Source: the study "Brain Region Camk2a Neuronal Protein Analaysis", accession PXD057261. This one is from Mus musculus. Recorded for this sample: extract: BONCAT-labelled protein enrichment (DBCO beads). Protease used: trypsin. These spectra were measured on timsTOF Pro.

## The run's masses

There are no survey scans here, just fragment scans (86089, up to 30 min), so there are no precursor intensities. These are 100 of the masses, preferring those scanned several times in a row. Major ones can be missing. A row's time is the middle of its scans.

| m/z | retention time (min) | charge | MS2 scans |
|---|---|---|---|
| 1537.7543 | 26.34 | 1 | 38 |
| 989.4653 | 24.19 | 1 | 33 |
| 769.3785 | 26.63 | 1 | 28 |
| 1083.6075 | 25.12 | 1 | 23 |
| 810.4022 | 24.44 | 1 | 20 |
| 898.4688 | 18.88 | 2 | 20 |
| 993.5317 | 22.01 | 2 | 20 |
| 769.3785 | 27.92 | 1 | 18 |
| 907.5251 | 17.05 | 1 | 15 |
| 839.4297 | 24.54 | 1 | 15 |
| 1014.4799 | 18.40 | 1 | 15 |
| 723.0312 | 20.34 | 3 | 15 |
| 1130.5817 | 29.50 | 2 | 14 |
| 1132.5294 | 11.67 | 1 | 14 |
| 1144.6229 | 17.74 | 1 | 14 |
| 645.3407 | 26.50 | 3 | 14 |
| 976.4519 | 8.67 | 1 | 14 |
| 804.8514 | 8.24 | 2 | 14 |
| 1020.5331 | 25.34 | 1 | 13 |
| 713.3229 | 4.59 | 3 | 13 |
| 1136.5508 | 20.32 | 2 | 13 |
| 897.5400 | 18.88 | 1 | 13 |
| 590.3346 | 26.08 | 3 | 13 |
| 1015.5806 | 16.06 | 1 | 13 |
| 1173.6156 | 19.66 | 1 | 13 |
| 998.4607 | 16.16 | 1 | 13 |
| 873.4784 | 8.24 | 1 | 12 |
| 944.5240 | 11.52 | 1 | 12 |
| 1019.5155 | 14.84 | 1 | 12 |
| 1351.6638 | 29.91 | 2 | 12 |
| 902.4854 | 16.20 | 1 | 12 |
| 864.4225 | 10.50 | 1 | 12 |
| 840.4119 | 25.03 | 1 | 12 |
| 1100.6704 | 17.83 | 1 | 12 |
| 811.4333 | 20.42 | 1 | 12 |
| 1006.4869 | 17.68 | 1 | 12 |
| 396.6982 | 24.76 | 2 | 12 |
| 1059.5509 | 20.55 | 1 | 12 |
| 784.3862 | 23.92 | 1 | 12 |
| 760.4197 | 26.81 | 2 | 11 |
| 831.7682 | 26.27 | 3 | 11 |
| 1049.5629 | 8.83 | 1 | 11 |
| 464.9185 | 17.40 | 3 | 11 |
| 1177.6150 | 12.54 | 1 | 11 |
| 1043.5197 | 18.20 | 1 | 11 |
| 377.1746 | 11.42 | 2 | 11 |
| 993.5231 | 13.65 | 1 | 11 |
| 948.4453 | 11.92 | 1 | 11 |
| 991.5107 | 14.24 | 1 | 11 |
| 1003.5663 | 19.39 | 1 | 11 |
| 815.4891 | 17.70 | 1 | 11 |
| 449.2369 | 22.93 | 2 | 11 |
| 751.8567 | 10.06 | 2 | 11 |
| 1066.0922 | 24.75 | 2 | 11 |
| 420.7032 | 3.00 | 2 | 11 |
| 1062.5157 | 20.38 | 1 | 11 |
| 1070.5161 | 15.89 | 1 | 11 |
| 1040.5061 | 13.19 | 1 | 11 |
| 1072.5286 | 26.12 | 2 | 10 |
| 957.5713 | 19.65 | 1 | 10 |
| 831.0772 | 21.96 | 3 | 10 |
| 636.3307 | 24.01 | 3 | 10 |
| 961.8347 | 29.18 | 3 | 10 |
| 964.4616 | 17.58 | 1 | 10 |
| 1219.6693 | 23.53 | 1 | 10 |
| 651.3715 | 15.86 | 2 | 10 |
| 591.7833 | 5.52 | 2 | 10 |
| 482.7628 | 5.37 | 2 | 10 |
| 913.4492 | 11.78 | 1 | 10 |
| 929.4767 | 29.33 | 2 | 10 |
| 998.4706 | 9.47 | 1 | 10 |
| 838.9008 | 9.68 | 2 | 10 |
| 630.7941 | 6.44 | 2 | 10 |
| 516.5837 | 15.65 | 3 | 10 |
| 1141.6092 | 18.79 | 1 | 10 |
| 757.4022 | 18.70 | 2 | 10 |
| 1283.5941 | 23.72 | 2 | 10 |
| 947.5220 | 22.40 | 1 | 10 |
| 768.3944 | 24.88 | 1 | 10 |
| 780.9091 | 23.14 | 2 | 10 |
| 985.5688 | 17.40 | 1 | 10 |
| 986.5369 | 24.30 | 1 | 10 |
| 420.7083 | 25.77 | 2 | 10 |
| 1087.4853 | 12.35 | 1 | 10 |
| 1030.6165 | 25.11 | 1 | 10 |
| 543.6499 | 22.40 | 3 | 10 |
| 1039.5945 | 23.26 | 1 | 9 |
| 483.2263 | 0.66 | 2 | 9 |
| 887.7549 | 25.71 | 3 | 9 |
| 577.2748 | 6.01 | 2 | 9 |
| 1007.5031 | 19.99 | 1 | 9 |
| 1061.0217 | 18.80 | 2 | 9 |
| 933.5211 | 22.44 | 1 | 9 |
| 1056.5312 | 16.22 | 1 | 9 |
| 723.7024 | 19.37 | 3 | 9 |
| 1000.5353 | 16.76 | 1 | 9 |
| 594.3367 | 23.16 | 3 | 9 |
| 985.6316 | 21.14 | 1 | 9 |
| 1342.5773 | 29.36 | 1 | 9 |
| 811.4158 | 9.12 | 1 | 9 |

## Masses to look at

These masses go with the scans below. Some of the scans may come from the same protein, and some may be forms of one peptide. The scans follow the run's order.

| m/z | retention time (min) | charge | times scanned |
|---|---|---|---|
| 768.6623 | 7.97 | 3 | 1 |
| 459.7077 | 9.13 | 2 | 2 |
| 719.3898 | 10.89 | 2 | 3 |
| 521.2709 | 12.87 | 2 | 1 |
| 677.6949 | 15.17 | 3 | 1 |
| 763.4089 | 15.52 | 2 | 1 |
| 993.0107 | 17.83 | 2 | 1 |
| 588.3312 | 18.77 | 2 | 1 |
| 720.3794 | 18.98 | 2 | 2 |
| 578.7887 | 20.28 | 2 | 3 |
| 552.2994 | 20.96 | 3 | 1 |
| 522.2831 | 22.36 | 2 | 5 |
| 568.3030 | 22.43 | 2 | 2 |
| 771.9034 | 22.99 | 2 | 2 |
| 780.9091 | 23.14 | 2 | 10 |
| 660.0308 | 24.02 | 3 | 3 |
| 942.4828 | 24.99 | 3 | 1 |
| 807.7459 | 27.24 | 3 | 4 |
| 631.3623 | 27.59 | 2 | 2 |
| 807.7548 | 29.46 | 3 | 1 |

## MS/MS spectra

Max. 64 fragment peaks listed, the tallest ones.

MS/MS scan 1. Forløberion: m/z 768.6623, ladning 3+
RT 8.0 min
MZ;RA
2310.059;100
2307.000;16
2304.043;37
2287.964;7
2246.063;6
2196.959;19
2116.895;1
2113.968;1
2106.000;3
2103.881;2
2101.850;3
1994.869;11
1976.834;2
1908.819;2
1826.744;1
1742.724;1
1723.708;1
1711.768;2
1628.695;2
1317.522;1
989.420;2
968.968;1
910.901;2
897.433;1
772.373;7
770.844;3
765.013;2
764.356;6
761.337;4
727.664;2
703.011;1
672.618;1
Fragment assignments: 1628.695 = y12, 1742.724 = y13 +N, 2101.850 = y17
Candidate: TTSSANNPNLM[+31.9898]YQDEC[+57.0215]DRR 35%
From: Probable ATP-dependent RNA helicase DDX17 (Ddx17, Q501J6), if the peptide is right

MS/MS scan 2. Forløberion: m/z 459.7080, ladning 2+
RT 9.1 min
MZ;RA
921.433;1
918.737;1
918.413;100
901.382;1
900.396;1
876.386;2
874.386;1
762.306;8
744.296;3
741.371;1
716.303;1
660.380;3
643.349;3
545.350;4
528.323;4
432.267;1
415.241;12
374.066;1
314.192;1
Fragment assignments: 432.267 = y3 +TRR, 545.350 = y4 +L, 660.380 = y5 +D, 374.066 = b3 +C[+39.9949]DD, 744.296 = b6 +LTR, 314.192 = y2-NH3, 415.241 = y3-NH3, 528.323 = y4-NH3, 643.349 = y5-NH3, 716.303 = a6, 918.413 = p
Candidate: C[+39.9949]DDLTRR 75%
From: Probable ATP-dependent RNA helicase DDX17 (Ddx17, Q501J6), if the peptide is right

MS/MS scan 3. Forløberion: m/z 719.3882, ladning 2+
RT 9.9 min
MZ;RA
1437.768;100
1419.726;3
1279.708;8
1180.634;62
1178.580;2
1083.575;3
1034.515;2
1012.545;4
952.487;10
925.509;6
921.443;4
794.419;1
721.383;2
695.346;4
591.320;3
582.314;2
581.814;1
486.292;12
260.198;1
Fragment assignments: 260.198 = y2 +LK, 486.292 = y4 +PE, 925.509 = y8, 1012.545 = y9 +S, 1083.575 = y10 +A, 1180.634 = y11 +P, 1279.708 = y12 +V, 952.487 = b10, 1178.580 = b12 +PE, 581.814 = y11-H2O++, 582.314 = y11-NH3++, 1437.768 = p
Candidate: SAVPASPARDPELK 99%
From: Distal membrane-arm assembly complex protein 1 (Dmac1, Q9CQ00)

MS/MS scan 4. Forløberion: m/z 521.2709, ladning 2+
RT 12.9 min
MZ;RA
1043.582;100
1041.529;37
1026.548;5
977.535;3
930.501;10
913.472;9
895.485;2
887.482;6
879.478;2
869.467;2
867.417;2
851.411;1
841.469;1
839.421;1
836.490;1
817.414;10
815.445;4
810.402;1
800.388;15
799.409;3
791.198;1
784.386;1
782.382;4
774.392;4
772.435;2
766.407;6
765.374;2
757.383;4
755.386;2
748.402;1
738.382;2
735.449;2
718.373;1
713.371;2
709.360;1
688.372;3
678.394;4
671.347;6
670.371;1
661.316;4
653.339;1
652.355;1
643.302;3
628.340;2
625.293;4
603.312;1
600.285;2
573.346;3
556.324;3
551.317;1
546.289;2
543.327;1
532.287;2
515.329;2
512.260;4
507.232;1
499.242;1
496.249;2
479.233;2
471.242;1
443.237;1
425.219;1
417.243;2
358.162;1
Fragment assignments: 417.243 = y3 +LER, 546.289 = y4 +E, 661.316 = y5 +D, 774.392 = y6 +I, 930.501 = y7 +R, 496.249 = b4, 625.293 = b5 +E, 738.382 = b6 +L, 867.417 = b7 +E, 643.302 = y5-H2O, 757.383 = y6-NH3, 913.472 = y7-NH3, 479.233 = b4-NH3, 839.421 = a7, 512.260 = p-H2O++, 1041.529 = p
Candidate: [-17.0265]-QRIDELER 99%
From: IQ motif and SEC7 domain-containing protein 3 (Iqsec3, Q3TES0)

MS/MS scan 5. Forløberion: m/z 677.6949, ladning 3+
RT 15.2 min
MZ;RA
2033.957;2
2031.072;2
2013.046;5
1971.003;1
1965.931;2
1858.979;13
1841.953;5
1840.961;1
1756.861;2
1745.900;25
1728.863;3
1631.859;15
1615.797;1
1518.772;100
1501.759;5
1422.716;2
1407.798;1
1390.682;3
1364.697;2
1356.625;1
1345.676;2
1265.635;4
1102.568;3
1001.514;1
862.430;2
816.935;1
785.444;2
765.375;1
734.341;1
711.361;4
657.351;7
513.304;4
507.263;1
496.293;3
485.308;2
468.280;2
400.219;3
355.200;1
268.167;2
Fragment assignments: 657.351 = y5, 785.444 = y6 +K, 1001.514 = y8 +SE, 1102.568 = y9 +T, 1265.635 = y10 +Y, 1364.697 = y11 +V, 711.361 = y12++ +G, 1518.772 = y13 +P, 1631.859 = y14 +L, 1745.900 = y15 +N, 1858.979 = y16 +L, 400.219 = b4, 513.304 = b5 +L, 1501.759 = y13-NH3, 1728.863 = y15-NH3, 1840.961 = y16-H2O, 1841.953 = y16-NH3, 268.167 = b3-H2O, 485.308 = a5, 2031.072 = p, 355.200 = int. EKP
Candidate: ATLNLPGVYTSEKPC[+57.0215]RPK 99%
From: Cytoplasmic phosphatidylinositol transfer protein 1 (Pitpnc1, Q8K4R4)

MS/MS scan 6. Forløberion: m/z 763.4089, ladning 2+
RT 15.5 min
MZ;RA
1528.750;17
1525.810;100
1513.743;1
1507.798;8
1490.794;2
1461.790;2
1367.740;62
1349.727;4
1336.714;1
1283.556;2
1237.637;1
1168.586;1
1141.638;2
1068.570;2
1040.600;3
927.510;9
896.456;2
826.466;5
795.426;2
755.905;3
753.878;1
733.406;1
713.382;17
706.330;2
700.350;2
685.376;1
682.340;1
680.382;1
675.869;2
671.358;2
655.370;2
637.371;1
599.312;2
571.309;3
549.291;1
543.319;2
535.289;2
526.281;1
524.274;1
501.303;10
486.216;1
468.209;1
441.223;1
Fragment assignments: 501.303 = y4, 713.382 = y6 +PD, 826.466 = y7 +L, 927.510 = y8 +T, 1040.600 = y9 +L, 1141.638 = y10 +T, 1367.740 = y12 +PE, 486.216 = b5, 700.350 = b7 +LT, 1349.727 = y12-H2O, 468.209 = b5-H2O, 682.340 = b7-H2O, 795.426 = b8-H2O, 1525.810 = p, 655.370 = int. PETLTL
Candidate: SAPETLTLPDPEKK 99%
From: Cytoplasmic phosphatidylinositol transfer protein 1 (Pitpnc1, Q8K4R4)

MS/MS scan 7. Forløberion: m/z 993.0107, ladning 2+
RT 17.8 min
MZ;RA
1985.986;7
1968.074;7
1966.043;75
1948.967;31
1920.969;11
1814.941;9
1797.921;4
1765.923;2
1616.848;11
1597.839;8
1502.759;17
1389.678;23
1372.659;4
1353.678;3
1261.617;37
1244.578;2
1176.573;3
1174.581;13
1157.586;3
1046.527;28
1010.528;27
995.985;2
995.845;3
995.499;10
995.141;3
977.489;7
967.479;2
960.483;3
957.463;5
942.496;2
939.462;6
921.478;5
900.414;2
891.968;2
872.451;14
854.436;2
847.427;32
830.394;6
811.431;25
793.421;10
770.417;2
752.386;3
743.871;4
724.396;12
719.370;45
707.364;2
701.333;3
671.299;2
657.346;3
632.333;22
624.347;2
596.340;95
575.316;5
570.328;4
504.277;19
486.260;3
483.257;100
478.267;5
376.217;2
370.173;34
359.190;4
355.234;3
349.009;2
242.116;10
Fragment assignments: no ion series assigned
Candidate: no peptide assigned

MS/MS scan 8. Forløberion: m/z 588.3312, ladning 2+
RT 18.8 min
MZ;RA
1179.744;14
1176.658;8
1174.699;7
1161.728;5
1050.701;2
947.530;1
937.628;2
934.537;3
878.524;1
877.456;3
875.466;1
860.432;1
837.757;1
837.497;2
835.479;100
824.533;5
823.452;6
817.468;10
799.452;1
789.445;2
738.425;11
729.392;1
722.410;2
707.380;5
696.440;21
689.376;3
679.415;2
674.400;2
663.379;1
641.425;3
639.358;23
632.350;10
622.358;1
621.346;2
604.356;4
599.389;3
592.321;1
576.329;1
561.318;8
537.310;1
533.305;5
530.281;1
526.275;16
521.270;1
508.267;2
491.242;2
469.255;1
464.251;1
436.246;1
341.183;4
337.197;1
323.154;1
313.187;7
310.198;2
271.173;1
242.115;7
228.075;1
Fragment assignments: 469.255 = y5, 526.275 = y6 +G, 639.358 = y7 +I, 738.425 = y8 +V, 835.479 = y9 +P, 934.537 = y10 +V, 242.115 = b2 +[+27.9949]-VN, 341.183 = b3 +V, 537.310 = b5 +PV, 313.187 = a3, 561.318 = int. PVIGGH
Candidate: [+27.9949]-VNVPVIGGHAGK 85%
From: Malate dehydrogenase, mitochondrial (Mdh2, P08249)

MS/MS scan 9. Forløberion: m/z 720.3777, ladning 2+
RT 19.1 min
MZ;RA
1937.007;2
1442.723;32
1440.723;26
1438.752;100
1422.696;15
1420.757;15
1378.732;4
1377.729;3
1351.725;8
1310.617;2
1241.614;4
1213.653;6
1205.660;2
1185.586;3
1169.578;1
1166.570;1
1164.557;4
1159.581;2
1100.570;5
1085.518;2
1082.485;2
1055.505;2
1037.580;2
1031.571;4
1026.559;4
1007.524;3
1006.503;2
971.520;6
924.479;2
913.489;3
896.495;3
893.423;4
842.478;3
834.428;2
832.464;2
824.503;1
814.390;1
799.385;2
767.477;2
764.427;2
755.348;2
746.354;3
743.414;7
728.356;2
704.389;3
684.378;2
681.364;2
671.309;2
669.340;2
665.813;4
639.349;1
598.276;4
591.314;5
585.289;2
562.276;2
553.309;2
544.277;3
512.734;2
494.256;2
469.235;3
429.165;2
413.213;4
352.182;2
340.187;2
Fragment assignments: 743.414 = y6, 842.478 = y7 +V, 971.520 = y8 +E, 1100.570 = y9 +E, 1213.653 = y10 +L, 340.187 = b3 +PEL, 469.235 = b4 +E, 598.276 = b5 +E, 924.479 = b8 +VNL
Candidate: PELEEVNLNNIR 90%
From: Tropomodulin-1 (Tmod1, P49813)

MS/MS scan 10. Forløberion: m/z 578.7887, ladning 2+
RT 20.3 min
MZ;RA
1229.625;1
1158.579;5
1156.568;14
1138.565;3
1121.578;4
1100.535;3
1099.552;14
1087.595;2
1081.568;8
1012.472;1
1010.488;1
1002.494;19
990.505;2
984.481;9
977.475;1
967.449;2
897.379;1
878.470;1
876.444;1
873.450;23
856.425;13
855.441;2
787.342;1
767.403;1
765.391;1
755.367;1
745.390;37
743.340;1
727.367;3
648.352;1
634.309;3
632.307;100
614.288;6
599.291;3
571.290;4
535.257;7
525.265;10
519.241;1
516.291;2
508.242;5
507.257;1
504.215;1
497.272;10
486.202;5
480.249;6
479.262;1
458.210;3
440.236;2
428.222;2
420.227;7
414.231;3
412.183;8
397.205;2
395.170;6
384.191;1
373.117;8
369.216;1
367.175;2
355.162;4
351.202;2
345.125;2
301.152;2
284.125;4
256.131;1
Fragment assignments: 420.227 = y3 +C[+57.0215]LK, 535.257 = y4 +D, 632.307 = y5 +P, 745.390 = y6 +L, 873.450 = y7 +Q, 1002.494 = y8 +E, 1099.552 = y9 +P, 284.125 = b3 +GPE, 412.183 = b4 +Q, 525.265 = b5 +L, 897.379 = b8 +PDC[+57.0215], 614.288 = y5-H2O, 855.441 = y7-H2O, 856.425 = y7-NH3, 428.222 = y7-H2O++, 984.481 = y8-H2O, 507.257 = b5-H2O, 508.242 = b5-NH3, 256.131 = a3, 384.191 = a4, 497.272 = a5, 1156.568 = p, 355.162 = int. PEQ, 373.117 = int. PDC[+57.0215], 486.202 = int. LPDC[+57.0215]
Candidate: GPEQLPDC[+57.0215]LK 99%
From: Malate dehydrogenase, mitochondrial (Mdh2, P08249)

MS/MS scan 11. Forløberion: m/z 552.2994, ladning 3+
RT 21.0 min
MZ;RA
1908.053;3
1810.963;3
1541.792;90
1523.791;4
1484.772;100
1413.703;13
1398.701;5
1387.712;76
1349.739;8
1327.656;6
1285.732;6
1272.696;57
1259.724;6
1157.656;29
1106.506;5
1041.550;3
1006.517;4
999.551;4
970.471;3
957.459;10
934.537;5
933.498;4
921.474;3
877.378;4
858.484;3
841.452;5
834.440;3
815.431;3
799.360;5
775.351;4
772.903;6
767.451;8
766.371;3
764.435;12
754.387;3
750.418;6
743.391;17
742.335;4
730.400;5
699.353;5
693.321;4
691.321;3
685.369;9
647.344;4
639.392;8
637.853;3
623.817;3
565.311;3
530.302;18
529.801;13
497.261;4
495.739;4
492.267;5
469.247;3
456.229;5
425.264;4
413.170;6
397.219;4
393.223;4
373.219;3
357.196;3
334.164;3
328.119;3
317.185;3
Fragment assignments: 858.484 = y7, 529.801 = y9++ +TV, 1157.656 = y10 +V, 1272.696 = y11 +D, 1387.712 = y12 +D, 1484.772 = y13 +P, 1541.792 = y14 +G, 841.452 = y7-NH3, 1041.550 = y9-NH3, 685.369 = y12-H2O++, 1523.791 = y14-H2O, 530.302 = y9++ isotope
Candidate: LGPDDVTVDIDAIRR 95%
From: Ubiquitin-protein ligase E3A (Ube3a, O08759)

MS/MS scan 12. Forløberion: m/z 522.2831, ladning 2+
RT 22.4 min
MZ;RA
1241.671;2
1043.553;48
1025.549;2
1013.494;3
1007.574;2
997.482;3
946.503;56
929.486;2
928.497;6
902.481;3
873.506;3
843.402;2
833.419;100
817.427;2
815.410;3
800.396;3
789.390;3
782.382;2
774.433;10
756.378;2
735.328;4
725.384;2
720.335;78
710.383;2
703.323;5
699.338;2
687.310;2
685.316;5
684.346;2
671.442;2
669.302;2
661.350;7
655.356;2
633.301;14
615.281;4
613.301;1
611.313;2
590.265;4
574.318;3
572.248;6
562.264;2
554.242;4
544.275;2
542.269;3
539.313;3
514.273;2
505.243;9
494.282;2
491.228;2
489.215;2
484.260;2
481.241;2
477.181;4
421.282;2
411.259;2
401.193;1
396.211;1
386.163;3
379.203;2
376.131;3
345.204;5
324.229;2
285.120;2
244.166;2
Fragment assignments: 244.166 = y2 +PK, 505.243 = y4 +C[+57.0215]T, 633.301 = y5 +Q, 720.335 = y6 +S, 833.419 = y7 +I, 946.503 = y8 +L, 324.229 = b3 +PLI, 411.259 = b4 +S, 539.313 = b5 +Q, 800.396 = b7 +C[+57.0215]T, 815.410 = y7-H2O, 928.497 = y8-H2O, 929.486 = y8-NH3, 782.382 = b7-H2O, 1043.553 = p, 376.131 = int. SQC[+57.0215], 489.215 = int. ISQC[+57.0215]
Candidate: PLISQC[+57.0215]TPK 99%
From: Malate dehydrogenase, mitochondrial (Mdh2, P08249)

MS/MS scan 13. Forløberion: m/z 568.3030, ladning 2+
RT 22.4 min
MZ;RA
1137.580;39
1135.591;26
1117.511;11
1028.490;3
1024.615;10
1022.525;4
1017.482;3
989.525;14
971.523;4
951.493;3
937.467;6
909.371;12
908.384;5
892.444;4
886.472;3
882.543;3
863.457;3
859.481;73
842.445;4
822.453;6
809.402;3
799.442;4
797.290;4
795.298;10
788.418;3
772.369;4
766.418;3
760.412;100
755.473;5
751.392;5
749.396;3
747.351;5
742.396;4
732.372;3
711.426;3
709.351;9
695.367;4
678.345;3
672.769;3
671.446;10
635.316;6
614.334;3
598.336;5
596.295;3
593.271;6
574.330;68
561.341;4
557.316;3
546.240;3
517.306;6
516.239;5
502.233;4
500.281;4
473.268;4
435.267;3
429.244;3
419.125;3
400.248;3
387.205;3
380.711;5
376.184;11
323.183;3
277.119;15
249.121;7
Fragment assignments: 517.306 = y4, 574.330 = y5 +G, 760.412 = y6 +W, 380.711 = y6++, 859.481 = y7 +V, 277.119 = b2 +FE, 376.184 = b3 +V, 732.372 = b6 +WGL, 387.205 = y3-NH3, 500.281 = y4-NH3, 742.396 = y6-H2O, 842.445 = y7-NH3, 249.121 = a2, 1135.591 = p
Candidate: FEVWGLQTR 99%
From: Cytoplasmic phosphatidylinositol transfer protein 1 (Pitpnc1, Q8K4R4)

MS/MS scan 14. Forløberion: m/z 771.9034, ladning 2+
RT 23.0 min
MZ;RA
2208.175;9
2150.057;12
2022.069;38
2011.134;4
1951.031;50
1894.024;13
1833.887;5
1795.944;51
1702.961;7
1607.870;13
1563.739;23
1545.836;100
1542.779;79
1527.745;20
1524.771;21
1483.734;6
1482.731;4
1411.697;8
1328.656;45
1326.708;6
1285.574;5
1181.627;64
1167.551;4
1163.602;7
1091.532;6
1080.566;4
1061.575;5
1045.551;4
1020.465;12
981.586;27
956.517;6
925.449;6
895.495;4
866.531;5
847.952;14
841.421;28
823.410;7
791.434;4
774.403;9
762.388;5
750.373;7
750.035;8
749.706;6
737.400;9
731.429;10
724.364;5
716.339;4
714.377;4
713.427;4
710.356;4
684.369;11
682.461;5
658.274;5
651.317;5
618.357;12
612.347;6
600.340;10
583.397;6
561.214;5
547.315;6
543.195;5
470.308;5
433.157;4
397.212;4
Fragment assignments: 547.315 = y5, 618.357 = y6 +A, 731.429 = y7 +L, 956.517 = y9 +D[-18.0106]Q, 1181.627 = y11 +PQ, 925.449 = b8, 600.340 = y6-H2O, 713.427 = y7-H2O, 1163.602 = y11-H2O
Candidate: VDFPQD[-18.0106]QLATLTGR 35%
From: Malate dehydrogenase, mitochondrial (Mdh2, P08249), if the peptide is right

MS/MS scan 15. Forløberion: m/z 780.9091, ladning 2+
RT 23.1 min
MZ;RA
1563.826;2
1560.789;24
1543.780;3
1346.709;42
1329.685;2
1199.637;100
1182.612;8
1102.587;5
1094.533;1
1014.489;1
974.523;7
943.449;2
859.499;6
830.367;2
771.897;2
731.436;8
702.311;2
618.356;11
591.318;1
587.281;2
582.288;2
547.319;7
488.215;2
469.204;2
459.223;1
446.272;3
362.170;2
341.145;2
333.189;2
Fragment assignments: 333.189 = y3 +TGR, 446.272 = y4 +L, 547.319 = y5 +T, 618.356 = y6 +A, 731.436 = y7 +L, 859.499 = y8 +Q, 974.523 = y9 +D, 1102.587 = y10 +Q, 1199.637 = y11 +P, 1346.709 = y12 +F, 362.170 = b3 +VDF, 459.223 = b4 +P, 587.281 = b5 +Q, 702.311 = b6 +D, 830.367 = b7 +Q, 943.449 = b8 +L, 1014.489 = b9 +A, 1182.612 = y11-NH3, 591.318 = y11-H2O++, 771.897 = p-H2O++, 341.145 = int. PQD, 469.204 = int. PQDQ, 488.215 = int. DFPQ, 582.288 = int. PQDQL
Candidate: VDFPQDQLATLTGR 99%
From: Malate dehydrogenase, mitochondrial (Mdh2, P08249)

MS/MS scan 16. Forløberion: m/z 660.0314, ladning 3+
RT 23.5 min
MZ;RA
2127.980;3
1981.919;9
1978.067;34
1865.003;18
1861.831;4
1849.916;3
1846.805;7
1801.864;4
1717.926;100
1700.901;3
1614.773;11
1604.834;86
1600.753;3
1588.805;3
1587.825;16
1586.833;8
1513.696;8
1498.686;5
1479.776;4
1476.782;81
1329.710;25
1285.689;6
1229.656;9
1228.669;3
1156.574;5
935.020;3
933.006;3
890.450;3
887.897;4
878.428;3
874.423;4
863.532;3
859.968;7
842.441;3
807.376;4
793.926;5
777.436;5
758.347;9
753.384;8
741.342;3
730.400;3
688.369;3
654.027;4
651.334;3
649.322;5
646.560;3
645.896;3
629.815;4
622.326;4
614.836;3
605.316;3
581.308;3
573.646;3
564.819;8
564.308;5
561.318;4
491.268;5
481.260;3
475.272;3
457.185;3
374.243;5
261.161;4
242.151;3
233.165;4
Fragment assignments: 564.308 = y12++, 1228.669 = y13 +T, 614.836 = y13++, 1329.710 = y14 +T, 1476.782 = y15 +F, 1717.926 = y17 +LQ, 1865.003 = y18 +F, 933.006 = y18++, 261.161 = b2 +LF, 374.243 = b3 +L, 1604.834 = b15, 1700.901 = y17-NH3, 1586.833 = b15-H2O, 1587.825 = b15-NH3, 793.926 = b15-H2O++, 233.165 = a2, 654.027 = p-H2O+++, 1978.067 = p, 242.151 = int. LQ
Candidate: LFLQFTTGTDRAPVGGLGK 90%
From: Ubiquitin-protein ligase E3A (Ube3a, O08759)

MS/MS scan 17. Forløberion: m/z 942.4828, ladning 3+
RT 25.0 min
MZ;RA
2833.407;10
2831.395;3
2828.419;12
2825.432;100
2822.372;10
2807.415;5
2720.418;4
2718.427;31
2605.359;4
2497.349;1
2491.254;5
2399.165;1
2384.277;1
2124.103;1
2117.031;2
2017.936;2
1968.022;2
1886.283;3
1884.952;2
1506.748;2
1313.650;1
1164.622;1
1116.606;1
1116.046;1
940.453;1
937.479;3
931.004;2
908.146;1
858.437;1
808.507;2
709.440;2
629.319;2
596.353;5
Fragment assignments: 596.353 = y6, 709.440 = y7 +I, 808.507 = y8 +V, 1968.022 = y18, 2605.359 = y24, 858.437 = b8, 2017.936 = b18, 2117.031 = b19 +V, 2825.432 = p
Candidate: GYLGPEQLP[+15.9949]DC[+57.0215]LKGC[+57.0215]DVVVIPAGVPR 35%
From: Malate dehydrogenase, mitochondrial (Mdh2, P08249), if the peptide is right

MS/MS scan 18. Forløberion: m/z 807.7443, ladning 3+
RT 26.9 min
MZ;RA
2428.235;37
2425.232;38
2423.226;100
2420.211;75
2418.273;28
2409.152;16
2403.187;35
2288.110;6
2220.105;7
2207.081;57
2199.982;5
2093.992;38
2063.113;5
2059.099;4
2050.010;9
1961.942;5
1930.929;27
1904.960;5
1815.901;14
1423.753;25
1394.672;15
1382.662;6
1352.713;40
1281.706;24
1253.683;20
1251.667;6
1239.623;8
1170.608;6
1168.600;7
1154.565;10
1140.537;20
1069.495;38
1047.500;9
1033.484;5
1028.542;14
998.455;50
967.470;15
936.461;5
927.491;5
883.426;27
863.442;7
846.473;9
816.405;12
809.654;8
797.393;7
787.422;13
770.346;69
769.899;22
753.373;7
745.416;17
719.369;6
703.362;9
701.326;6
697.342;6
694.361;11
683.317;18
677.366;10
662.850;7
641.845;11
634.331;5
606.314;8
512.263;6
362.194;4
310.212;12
Fragment assignments: 1140.537 = y10, 1239.623 = y11 +V, 697.342 = y13++ +PG, 816.405 = y15++ +HT, 1815.901 = y17 +IA, 1930.929 = y18 +D, 2093.992 = y19 +Y, 1047.500 = y19++, 2207.081 = y20 +L, 1154.565 = y21++ +T, 606.314 = b5, 927.491 = b8 +IAH, 1028.542 = b9 +T, 1281.706 = b12 +PGV, 1352.713 = b13 +A, 1423.753 = b14 +A, 769.899 = b15++ +D, 310.212 = b3-H2O, 703.362 = b14-H2O++, 1253.683 = a12
Candidate: LTLYDIAHTPGVAADLSHIET[+27.9949]R 45%; or LTLYDIAHTPGVAADLS[+27.9949]HIETR 40%
From: Malate dehydrogenase, mitochondrial (Mdh2, P08249)

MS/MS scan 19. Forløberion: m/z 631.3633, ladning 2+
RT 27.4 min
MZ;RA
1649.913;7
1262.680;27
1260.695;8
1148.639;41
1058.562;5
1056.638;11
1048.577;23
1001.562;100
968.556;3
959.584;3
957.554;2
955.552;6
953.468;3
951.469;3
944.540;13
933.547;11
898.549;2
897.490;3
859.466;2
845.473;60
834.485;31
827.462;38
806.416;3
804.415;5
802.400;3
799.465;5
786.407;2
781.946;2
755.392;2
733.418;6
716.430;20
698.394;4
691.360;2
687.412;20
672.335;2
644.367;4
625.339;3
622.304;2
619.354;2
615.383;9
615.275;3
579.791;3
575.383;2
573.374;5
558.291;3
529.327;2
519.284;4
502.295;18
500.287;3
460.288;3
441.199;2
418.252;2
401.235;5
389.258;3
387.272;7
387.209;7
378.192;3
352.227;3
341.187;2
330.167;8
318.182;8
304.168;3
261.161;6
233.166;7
Fragment assignments: 387.272 = y3 +IVR, 502.295 = y4 +D, 615.383 = y5 +L, 716.430 = y6 +T, 845.473 = y7 +T[+27.9949], 944.540 = y8 +V, 1001.562 = y9 +G, 1148.639 = y10 +F, 261.161 = b2 +IF, 318.182 = b3 +G, 827.462 = y7-H2O, 233.166 = a2, 304.168 = int. FGV, 330.167 = int. VT[+27.9949]T
Candidate: IFGVT[+27.9949]TLDIVR 85%
From: Malate dehydrogenase, mitochondrial (Mdh2, P08249)

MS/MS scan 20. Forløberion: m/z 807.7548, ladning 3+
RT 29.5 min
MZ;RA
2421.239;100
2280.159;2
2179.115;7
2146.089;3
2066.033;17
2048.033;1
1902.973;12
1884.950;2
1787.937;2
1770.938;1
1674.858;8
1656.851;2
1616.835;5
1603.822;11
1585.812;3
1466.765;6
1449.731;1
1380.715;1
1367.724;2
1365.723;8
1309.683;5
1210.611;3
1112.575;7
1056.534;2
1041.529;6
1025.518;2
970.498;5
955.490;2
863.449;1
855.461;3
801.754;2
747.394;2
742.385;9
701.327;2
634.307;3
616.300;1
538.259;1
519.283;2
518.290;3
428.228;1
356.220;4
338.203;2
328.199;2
Fragment assignments: 518.290 = y4, 742.385 = y6 +SH, 855.461 = y7 +L, 970.498 = y8 +D, 1041.529 = y9 +A, 1112.575 = y10 +A, 1365.723 = y13 +PGV, 1466.765 = y14 +T, 1603.822 = y15 +H, 1674.858 = y16 +A, 1787.937 = y17 +I, 1902.973 = y18 +D, 2066.033 = y19 +Y, 2179.115 = y20 +L, 2280.159 = y21 +T, 356.220 = b3 +[+27.9949]-LTL, 519.283 = b4 +Y, 634.307 = b5 +D, 747.394 = b6 +I, 955.490 = b8 +AH, 1056.534 = b9 +T, 1210.611 = b11 +PG, 1309.683 = b12 +V, 1380.715 = b13 +A, 2146.089 = b20, 1449.731 = y14-NH3, 1585.812 = y15-H2O, 1656.851 = y16-H2O, 1770.938 = y17-NH3, 1884.950 = y18-H2O, 2048.033 = y19-H2O, 338.203 = b3-H2O, 616.300 = b5-H2O, 801.754 = p-H2O+++, 2421.239 = p
Candidate: [+27.9949]-LTLYDIAHTPGVAADLSHIETR 80%
From: Malate dehydrogenase, mitochondrial (Mdh2, P08249), if the peptide is right

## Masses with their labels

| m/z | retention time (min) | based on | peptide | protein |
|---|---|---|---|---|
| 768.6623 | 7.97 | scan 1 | TTSSANNPNLM[+31.9898]YQDEC[+57.0215]DRR (only a guess) | Ddx17, if the peptide is right |
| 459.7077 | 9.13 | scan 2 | C[+39.9949]DDLTRR (uncertain) | Ddx17, if the peptide is right |
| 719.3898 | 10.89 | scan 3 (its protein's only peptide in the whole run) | SAVPASPARDPELK | Dmac1 (rests on one peptide) |
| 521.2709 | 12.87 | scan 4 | [-17.0265]-QRIDELER | Iqsec3 |
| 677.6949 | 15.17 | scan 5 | ATLNLPGVYTSEKPC[+57.0215]RPK | Pitpnc1 |
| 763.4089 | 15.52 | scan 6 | SAPETLTLPDPEKK | Pitpnc1 |
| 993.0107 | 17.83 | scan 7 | unlabelled | - |
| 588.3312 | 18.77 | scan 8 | [+27.9949]-VNVPVIGGHAGK | Mdh2 |
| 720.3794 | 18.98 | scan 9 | PELEEVNLNNIR | Tmod1 |
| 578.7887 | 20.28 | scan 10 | GPEQLPDC[+57.0215]LK | Mdh2 |
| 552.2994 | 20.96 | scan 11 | LGPDDVTVDIDAIRR | Ube3a |
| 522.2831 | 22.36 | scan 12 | PLISQC[+57.0215]TPK | Mdh2 |
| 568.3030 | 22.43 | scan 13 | FEVWGLQTR | Pitpnc1 |
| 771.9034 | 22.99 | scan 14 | VDFPQD[-18.0106]QLATLTGR (only a guess) | Mdh2, if the peptide is right |
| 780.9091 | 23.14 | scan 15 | VDFPQDQLATLTGR | Mdh2 |
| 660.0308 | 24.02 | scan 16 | LFLQFTTGTDRAPVGGLGK | Ube3a |
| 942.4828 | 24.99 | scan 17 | GYLGPEQLP[+15.9949]DC[+57.0215]LKGC[+57.0215]DVVVIPAGVPR (only a guess) | Mdh2, if the peptide is right |
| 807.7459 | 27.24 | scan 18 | LTLYDIAHTPGVAADLSHIET[+27.9949]R (site uncertain) | Mdh2 |
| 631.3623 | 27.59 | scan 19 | IFGVT[+27.9949]TLDIVR | Mdh2 |
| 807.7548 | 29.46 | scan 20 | [+27.9949]-LTLYDIAHTPGVAADLSHIETR (uncertain) | Mdh2, if the peptide is right |

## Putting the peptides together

- Scans 5, 6 and 13: 3 peptides of Cytoplasmic phosphatidylinositol transfer protein 1 (Pitpnc1, Q8K4R4). These scans cover residues 191-199 and 299-330 of its 332 residues.
- Scans 8, 10, 12, 15, 18 and 19: 6 peptides of Malate dehydrogenase, mitochondrial (Mdh2, P08249). These scans cover residues 53-74, 82-91, 166-176, 192-203 and 207-229 of its 338 residues. Scans 14, 17 and 20 may belong here too.
- Scans 11 and 16: 2 peptides of Ubiquitin-protein ligase E3A (Ube3a, O08759). These scans cover residues 222-236 and 799-817 of its 870 residues.